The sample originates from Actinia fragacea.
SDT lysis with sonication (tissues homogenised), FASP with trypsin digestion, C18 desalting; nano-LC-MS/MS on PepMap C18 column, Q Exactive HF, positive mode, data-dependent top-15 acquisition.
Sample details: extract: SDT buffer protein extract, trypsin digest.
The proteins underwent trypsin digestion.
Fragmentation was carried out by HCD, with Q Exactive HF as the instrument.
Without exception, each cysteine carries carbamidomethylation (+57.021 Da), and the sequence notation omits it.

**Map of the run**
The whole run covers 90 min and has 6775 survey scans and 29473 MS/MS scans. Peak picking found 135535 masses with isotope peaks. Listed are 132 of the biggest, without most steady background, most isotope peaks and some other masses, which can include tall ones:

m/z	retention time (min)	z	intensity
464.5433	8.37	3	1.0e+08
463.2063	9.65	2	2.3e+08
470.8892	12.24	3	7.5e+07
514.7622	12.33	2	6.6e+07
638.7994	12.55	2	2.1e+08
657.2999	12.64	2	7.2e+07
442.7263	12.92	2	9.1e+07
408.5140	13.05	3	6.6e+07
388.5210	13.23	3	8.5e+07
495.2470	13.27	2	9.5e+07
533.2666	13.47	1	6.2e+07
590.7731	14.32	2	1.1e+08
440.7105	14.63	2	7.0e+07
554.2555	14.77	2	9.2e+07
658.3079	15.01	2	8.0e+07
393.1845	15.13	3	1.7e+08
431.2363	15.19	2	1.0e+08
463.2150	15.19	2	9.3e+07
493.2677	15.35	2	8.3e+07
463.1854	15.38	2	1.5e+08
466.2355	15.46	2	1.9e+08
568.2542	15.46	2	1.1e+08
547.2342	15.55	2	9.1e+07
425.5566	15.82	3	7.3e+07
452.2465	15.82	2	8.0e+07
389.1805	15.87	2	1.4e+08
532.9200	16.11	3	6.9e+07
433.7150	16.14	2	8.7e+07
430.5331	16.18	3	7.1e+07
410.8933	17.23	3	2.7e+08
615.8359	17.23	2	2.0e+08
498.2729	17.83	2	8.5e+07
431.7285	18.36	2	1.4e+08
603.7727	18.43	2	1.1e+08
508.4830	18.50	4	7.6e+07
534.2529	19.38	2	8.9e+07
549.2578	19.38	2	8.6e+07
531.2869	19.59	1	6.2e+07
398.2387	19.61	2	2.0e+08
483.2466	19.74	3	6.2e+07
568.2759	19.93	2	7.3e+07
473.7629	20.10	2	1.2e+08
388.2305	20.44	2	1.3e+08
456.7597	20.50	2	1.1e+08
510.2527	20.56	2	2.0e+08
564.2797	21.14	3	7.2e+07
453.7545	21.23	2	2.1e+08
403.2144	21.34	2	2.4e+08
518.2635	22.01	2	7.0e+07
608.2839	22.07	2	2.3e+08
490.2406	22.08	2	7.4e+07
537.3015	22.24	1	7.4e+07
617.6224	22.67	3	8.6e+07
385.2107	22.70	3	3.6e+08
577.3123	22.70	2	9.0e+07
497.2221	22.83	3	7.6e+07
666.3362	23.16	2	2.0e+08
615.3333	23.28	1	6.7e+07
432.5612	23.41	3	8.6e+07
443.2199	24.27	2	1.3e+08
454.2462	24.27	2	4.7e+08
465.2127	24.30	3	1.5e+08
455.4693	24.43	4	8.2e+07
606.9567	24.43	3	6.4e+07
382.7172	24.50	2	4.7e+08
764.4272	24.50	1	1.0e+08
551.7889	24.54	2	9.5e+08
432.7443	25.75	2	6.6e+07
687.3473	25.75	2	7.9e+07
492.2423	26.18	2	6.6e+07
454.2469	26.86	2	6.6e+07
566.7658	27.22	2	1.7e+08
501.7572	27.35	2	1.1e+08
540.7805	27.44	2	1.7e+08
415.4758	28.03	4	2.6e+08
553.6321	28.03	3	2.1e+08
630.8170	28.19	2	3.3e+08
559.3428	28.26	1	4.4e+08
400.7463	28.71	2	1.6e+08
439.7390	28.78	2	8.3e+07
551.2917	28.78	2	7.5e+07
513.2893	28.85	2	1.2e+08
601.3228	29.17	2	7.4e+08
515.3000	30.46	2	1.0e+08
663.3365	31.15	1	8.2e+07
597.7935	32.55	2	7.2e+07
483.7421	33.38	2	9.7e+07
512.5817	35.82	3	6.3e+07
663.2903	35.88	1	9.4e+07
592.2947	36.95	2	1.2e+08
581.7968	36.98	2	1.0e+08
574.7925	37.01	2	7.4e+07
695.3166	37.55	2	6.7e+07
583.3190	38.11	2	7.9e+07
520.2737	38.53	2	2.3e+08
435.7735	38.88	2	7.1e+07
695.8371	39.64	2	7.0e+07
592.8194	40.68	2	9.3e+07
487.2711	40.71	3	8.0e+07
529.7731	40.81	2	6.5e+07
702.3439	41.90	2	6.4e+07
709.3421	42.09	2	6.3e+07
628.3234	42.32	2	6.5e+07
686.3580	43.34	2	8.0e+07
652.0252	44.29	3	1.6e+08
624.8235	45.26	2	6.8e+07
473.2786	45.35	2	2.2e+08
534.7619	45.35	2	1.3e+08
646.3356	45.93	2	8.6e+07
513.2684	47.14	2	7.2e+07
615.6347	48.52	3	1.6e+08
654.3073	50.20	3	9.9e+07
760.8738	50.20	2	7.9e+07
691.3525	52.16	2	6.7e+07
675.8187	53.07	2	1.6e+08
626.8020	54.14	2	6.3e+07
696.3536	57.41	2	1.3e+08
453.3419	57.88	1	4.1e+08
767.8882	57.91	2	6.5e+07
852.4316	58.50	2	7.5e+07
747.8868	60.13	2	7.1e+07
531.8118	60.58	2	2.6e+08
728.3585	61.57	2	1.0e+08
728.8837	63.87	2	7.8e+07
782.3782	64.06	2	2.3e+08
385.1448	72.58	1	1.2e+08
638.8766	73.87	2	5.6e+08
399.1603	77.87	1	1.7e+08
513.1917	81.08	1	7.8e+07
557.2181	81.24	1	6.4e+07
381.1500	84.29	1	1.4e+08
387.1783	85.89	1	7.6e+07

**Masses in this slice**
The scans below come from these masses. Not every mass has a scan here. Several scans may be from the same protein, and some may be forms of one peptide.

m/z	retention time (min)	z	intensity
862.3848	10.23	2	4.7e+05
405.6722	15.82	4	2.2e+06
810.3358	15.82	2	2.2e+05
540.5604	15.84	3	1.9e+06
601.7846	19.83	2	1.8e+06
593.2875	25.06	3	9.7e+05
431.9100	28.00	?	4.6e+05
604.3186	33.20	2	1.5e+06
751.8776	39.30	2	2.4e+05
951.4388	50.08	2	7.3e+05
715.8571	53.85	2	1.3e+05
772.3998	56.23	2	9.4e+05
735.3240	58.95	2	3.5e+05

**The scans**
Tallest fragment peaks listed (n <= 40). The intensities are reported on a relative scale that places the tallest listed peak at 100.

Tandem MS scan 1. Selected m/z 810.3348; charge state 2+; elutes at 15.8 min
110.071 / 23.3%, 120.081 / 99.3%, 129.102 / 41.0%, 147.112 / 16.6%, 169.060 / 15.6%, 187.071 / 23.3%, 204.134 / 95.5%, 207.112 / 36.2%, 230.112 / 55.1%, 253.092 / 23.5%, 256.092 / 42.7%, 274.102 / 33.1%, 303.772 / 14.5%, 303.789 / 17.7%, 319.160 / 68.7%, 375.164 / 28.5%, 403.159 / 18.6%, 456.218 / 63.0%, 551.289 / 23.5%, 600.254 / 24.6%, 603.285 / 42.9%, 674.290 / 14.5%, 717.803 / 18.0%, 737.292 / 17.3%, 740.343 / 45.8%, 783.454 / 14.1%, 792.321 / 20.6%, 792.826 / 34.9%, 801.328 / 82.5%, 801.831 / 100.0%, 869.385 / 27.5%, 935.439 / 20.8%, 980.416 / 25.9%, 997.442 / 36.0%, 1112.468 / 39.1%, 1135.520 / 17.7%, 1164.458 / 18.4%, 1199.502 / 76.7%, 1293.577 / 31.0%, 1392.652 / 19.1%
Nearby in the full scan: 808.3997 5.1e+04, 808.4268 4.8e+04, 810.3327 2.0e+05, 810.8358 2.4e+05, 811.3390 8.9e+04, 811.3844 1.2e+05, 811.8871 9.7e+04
Fragment assignments:
801.83  p-H2O++ iso1
120.08  imm(F)
204.13  y2
801.33  p-H2O++
1199.50  y10
319.16  y3
456.22  y4
740.34  y6
603.29  y5
256.09  b3-H2O
129.10  y1-H2O
1112.47  y9
997.44  y8
274.10  b3
869.39  y7
980.42  y8-NH3
600.25  y10++
253.09  internal HD
110.07  imm(H)
187.07  b2
403.16  b4-H2O
1164.46  b10
147.11  y1
169.06  b2-H2O
Peptide matches:
1. EGSFSDQEHFHDGK (firm)
From: Reticulocalbin-3 (LOC116295890, A0A6P8HTJ0, Actinia tenebrosa)

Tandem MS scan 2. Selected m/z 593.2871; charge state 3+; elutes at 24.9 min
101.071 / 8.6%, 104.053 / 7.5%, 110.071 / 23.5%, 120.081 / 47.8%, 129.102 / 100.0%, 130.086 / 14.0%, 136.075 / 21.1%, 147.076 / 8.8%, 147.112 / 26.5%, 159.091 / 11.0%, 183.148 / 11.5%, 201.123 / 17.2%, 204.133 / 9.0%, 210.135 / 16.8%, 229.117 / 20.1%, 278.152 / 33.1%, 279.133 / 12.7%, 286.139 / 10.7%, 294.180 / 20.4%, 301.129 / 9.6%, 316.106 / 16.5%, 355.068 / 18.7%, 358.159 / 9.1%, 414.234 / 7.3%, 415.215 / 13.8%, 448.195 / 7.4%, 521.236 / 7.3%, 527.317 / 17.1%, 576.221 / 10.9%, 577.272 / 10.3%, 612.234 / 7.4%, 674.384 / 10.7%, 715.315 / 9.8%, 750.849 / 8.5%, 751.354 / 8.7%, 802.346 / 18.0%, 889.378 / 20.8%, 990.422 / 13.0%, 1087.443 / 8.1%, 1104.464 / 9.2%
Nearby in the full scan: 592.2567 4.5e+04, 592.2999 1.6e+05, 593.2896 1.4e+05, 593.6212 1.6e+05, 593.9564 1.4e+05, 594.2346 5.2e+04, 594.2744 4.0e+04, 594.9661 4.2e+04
Fragment assignments: none made
Peptide matches: unknown

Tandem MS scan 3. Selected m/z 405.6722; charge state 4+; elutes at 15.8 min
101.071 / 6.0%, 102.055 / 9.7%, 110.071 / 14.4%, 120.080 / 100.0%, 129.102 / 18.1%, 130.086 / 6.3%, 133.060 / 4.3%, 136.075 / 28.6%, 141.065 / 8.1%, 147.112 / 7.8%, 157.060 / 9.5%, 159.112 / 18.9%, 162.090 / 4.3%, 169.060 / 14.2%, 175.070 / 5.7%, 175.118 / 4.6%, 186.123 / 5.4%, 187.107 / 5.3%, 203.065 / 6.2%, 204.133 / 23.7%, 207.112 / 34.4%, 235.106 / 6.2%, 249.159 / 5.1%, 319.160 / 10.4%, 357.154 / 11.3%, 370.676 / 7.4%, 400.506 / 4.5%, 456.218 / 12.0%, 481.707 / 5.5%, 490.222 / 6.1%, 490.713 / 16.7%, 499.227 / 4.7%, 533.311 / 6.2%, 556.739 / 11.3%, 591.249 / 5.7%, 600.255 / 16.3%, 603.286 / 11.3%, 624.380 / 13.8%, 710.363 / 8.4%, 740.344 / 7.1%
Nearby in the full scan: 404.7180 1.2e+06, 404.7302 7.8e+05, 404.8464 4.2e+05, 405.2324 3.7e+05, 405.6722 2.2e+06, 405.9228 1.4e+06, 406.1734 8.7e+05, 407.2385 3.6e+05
Same neutral mass as scan 1, at another charge and at about the same time. Shared peaks include scan 1's y1, y2, y3, y4, y5, y6 and y10++.
Fragment assignments:
120.08  imm(F)
207.11  internal SF-CO
204.13  y2
129.10  y1-H2O
490.71  y8-NH3++
600.26  y10++
110.07  imm(H)
169.06  b2-H2O
456.22  y4
603.29  y5
556.74  y9++
319.16  y3
102.06  a1
147.11  y1
370.68  y6++
740.34  y6
130.09  y1-NH3
235.11  internal SF
203.07  internal SD
490.22  y8-H2O++
101.07  imm(Q)
175.07  internal SD-CO
591.25  y10-H2O++
186.12  y2-H2O
187.11  y2-NH3
499.23  y8++
400.51  y10+++
Peptide matches:
1. EGSFSDQEHFHDGK (firm)
From: Reticulocalbin-3 (LOC116295890, A0A6P8HTJ0, Actinia tenebrosa)

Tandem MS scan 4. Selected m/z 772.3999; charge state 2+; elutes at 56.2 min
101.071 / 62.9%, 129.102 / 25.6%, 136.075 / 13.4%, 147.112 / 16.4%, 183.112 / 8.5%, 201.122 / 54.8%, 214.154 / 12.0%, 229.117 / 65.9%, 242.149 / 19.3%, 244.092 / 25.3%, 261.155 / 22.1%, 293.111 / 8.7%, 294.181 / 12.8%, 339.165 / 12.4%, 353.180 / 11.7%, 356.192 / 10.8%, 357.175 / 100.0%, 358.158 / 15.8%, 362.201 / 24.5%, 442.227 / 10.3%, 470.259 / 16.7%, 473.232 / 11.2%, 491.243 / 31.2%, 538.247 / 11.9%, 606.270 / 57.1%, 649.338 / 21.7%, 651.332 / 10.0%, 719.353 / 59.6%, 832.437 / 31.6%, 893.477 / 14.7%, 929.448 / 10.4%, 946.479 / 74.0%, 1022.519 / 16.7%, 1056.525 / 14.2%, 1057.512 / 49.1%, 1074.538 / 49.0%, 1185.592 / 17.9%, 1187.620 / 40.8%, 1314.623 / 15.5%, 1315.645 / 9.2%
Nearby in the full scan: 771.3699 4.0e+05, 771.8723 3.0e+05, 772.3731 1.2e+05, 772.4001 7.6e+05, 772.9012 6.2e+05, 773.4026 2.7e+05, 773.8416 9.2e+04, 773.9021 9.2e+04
Fragment assignments:
357.18  b3
946.48  y8
229.12  b2
101.07  imm(Q)
719.35  y6
606.27  y5
201.12  a2
1057.51  y9-NH3
1074.54  y9
1187.62  y10
832.44  y7
491.24  y4
129.10  y1-H2O
244.09  internal DQ
362.20  y3
261.16  y2
649.34  y11-H2O++
242.15  internal QL
470.26  b4
147.11  y1
358.16  internal LDE
1056.53  y9-H2O
339.17  b3-H2O
214.15  internal QL-CO
473.23  y4-H2O
356.19  internal LQN
929.45  y8-NH3
Peptide matches:
1. LDQLQNLLDETNK (firm)
From: Major antigen-like (LOC116302483, A0A6P8IMP2, Actinia tenebrosa)

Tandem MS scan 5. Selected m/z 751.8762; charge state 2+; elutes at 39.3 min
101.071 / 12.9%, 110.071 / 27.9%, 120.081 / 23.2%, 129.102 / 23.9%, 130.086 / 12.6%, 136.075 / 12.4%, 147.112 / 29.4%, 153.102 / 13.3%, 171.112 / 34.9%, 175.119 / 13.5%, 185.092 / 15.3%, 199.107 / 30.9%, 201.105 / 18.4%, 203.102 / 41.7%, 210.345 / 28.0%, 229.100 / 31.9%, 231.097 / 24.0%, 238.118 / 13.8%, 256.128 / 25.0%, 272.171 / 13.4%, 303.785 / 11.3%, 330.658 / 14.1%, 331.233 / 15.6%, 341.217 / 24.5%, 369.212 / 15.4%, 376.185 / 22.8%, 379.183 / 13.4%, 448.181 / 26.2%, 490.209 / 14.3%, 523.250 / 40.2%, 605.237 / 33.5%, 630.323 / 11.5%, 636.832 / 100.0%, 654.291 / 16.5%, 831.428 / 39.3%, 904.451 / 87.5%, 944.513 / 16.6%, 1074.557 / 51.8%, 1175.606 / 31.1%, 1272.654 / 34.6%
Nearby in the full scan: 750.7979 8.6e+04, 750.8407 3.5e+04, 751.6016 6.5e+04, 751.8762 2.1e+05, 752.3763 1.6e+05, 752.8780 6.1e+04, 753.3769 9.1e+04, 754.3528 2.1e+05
Fragment assignments:
636.83  y12++
904.45  y8
1074.56  y10
203.10  a2
171.11  internal GI
1272.65  y12
1175.61  y11
199.11  internal PT
147.11  y1
256.13  internal PTG
231.10  b2
129.10  y1-H2O
331.23  y3
369.21  internal PTGI
238.12  internal PTG-H2O
130.09  y1-NH3
Peptide matches:
1. TEPTGIGENCIALK (good)
From: Mucin-5AC-like (LOC116289460, A0A6P8H780, Actinia tenebrosa)

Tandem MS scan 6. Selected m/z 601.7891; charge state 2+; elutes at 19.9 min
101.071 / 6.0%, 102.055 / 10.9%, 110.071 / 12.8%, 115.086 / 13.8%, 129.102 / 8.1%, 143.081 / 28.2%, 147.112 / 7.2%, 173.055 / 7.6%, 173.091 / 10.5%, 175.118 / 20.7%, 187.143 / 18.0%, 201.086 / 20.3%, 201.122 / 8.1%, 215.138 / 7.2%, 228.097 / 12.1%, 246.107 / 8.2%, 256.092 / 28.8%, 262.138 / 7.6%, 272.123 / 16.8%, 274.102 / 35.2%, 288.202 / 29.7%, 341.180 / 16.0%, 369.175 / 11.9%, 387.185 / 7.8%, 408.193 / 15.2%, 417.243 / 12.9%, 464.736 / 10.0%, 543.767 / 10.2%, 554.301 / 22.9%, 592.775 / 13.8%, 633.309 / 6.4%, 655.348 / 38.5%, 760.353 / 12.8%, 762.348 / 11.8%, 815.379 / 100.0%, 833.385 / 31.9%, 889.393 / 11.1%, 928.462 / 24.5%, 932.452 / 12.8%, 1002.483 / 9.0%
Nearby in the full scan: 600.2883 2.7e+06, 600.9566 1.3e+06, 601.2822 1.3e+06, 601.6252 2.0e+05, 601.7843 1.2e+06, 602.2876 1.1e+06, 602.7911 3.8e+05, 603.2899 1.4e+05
Fragment assignments:
288.20  y2
175.12  y1
201.09  b2
592.78  p-H2O++
417.24  y3
760.35  y6
889.39  y7
102.06  imm(E)
173.09  a2
1002.48  y8
Peptide matches:
1. AELENDNEIR (good)
From: Major antigen-like (LOC116302483, A0A6P8IMP2, Actinia tenebrosa)

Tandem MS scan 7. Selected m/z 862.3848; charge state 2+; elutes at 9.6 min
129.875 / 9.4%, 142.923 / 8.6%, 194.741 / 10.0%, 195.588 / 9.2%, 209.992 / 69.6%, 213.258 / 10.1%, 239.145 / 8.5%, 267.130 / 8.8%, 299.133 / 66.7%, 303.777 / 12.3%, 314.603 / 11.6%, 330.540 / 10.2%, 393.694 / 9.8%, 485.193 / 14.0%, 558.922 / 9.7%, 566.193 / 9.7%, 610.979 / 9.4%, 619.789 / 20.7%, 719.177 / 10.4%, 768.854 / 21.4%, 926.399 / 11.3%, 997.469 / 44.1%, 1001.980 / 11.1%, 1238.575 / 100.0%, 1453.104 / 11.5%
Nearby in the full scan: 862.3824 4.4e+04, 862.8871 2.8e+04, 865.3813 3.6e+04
Fragment assignments: none made
Peptide matches: unassigned

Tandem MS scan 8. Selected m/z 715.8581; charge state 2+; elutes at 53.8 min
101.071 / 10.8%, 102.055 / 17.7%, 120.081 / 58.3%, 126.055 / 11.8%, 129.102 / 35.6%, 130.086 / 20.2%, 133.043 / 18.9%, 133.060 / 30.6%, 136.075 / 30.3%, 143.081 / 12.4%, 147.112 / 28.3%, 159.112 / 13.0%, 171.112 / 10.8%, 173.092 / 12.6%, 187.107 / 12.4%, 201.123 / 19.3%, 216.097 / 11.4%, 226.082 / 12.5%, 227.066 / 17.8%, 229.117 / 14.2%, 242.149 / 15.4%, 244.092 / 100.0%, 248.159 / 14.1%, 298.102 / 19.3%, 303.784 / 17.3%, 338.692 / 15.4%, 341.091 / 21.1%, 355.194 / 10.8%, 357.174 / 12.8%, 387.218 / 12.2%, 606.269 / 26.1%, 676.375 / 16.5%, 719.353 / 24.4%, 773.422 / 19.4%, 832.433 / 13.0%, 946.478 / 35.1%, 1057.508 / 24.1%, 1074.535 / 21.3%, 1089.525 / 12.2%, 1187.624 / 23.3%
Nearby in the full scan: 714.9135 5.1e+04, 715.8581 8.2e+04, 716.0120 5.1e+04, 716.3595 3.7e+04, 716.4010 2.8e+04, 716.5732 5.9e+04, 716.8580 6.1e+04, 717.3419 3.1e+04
Relative to scan 4, this peptide measures about 113.08 Da lighter. Recurring here: scan 4's y1, y5, y6, y7, y8, y9 and y10. Moved by the same mass: that scan's b3 to 244.09 (b2 here), b4 to 357.17 (b3 here).
Fragment assignments:
244.09  b2
129.10  y1-H2O
946.48  y8
147.11  y1
606.27  y5
719.35  y6
1057.51  y9-NH3
1187.62  y10
1074.54  y9
130.09  y1-NH3
201.12  internal LD-CO
227.07  b2-NH3
102.06  imm(E)
242.15  internal QL
229.12  internal LD
832.43  y7
357.17  b3
226.08  b2-H2O
216.10  a2
101.07  imm(Q)
Peptide matches:
1. DQLQNLLDETNK (firm)
From: Major antigen-like (LOC116302483, A0A6P8IMP2, Actinia tenebrosa)

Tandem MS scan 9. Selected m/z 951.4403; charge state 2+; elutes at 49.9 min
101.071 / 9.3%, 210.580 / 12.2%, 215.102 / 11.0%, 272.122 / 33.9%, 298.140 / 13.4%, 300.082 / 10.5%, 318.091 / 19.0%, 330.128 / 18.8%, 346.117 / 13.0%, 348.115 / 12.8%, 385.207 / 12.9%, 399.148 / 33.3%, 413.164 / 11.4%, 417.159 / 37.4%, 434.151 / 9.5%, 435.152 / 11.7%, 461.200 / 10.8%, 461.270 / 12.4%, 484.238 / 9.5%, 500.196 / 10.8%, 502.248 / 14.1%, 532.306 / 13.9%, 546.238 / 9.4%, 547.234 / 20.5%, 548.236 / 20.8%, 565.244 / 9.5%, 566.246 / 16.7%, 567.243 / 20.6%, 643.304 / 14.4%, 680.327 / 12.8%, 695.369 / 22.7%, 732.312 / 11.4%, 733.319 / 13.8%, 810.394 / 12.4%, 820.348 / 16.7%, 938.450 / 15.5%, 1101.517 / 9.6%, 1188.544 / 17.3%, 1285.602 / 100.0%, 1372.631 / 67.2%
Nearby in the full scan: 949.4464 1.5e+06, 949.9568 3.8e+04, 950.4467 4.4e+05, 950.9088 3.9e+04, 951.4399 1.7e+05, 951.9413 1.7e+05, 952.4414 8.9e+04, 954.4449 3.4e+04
Fragment assignments:
1285.60  y11
1372.63  y12
417.16  b4
272.12  internal SPS
399.15  b4-H2O
695.37  y6
318.09  internal DDS
330.13  b3
1188.54  y10
938.45  y8
643.30  y11++
532.31  y5
385.21  internal SISP
461.27  y4
810.39  y7
215.10  b2
300.08  internal DDS-H2O
1101.52  y9
101.07  imm(Q)
Peptide matches:
1. VDDSISPSYQDYANSLK (firm)
From: Uncharacterized protein LOC116295159 (LOC116295159, A0A6P8HTM5, Actinia tenebrosa)

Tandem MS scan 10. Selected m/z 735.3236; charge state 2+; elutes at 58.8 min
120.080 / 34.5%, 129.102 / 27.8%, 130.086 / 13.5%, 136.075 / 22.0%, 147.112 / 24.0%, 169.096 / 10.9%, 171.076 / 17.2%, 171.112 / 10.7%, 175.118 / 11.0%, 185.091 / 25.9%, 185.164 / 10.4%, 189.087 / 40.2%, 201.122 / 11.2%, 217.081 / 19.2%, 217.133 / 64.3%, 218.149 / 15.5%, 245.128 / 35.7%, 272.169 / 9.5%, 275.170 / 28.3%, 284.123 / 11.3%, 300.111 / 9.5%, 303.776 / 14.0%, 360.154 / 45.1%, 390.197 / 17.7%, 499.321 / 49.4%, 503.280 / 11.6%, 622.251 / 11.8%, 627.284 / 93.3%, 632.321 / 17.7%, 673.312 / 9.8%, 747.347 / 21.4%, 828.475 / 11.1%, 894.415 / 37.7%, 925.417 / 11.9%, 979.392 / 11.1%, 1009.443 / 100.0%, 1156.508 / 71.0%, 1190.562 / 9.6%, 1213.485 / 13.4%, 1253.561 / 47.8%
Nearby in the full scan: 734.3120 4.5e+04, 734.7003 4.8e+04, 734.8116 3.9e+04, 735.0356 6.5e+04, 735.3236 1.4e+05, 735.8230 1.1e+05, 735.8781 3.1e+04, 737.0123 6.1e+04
Fragment assignments:
1009.44  y9
627.28  y11++
1156.51  y10
217.13  internal PF-CO
1253.56  y11
360.15  internal PFD
189.09  a2
894.42  y8
245.13  internal PF
120.08  imm(F)
275.17  y3
129.10  y1-H2O
147.11  y1
747.35  y7
217.08  b2
632.32  y6
390.20  y4
218.15  y2
130.09  y1-NH3
622.25  internal PFDFD
503.28  y5
201.12  y2-NH3
Peptide matches:
1. SEPFDFDELDGAK (firm)
From: Major antigen-like (LOC116302483, A0A6P8IMP2, Actinia tenebrosa)

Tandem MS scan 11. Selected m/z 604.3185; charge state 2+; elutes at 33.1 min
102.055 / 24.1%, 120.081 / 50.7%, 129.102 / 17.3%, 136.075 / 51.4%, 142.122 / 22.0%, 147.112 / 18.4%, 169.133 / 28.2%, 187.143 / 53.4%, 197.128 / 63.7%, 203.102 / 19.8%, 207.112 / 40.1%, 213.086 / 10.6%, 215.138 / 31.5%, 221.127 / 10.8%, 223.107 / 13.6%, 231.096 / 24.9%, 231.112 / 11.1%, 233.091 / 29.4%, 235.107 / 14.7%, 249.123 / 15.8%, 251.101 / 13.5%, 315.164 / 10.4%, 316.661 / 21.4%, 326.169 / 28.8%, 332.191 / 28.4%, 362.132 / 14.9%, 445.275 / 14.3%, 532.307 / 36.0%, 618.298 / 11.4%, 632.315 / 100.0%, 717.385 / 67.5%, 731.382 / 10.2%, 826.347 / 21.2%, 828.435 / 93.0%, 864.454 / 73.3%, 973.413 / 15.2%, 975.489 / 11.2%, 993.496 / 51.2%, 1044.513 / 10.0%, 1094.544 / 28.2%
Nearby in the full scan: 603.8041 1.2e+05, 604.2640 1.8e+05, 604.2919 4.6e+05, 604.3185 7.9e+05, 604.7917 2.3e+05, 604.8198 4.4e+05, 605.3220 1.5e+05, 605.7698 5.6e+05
Fragment assignments:
864.45  y8
717.39  y7
197.13  b2-H2O
187.14  a2
993.50  y9
120.08  imm(F)
532.31  y5
215.14  b2
326.17  b3-H2O
332.19  y3
1094.54  y10
231.10  internal TE
102.06  imm(E)
203.10  internal TE-CO
147.11  y1
129.10  y1-H2O
445.28  y4
975.49  y9-H2O
213.09  internal TE-H2O
315.16  y3-NH3
Peptide matches:
1. ITEFGQSLNAK (firm)
From: Uncharacterized protein LOC116295159 (LOC116295159, A0A6P8HTM5, Actinia tenebrosa)

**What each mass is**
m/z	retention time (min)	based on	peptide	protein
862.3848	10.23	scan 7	unlabelled	-
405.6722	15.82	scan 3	EGSFSDQEHFHDGK	Reticulocalbin-3 (A0A6P8HTJ0)
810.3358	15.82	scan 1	EGSFSDQEHFHDGK	Reticulocalbin-3 (A0A6P8HTJ0)
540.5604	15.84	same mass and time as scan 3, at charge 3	EGSFSDQEHFHDGK	Reticulocalbin-3 (A0A6P8HTJ0)
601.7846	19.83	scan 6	AELENDNEIR	Major antigen-like (A0A6P8IMP2)
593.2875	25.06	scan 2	unlabelled	-
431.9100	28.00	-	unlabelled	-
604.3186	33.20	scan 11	ITEFGQSLNAK	Uncharacterized protein LOC116295159 (A0A6P8HTM5)
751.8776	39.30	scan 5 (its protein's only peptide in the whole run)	TEPTGIGENCIALK	Mucin-5AC-like (A0A6P8H780) (rests on one peptide)
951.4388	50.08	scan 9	VDDSISPSYQDYANSLK	Uncharacterized protein LOC116295159 (A0A6P8HTM5)
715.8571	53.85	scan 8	DQLQNLLDETNK	Major antigen-like (A0A6P8IMP2)
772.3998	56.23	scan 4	LDQLQNLLDETNK	Major antigen-like (A0A6P8IMP2)
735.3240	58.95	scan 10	SEPFDFDELDGAK	Major antigen-like (A0A6P8IMP2)

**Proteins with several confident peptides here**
- Scans 4, 6, 8 and 10: 4 peptides of Major antigen-like (LOC116302483, A0A6P8IMP2, Actinia tenebrosa). These scans cover residues 2259-2271, 2409-2421 and 2804-2813 of its 3012 residues.
- Scans 9 and 11: 2 peptides of Uncharacterized protein LOC116295159 (LOC116295159, A0A6P8HTM5, Actinia tenebrosa). These scans cover residues 253-269 and 286-296 of its 445 residues.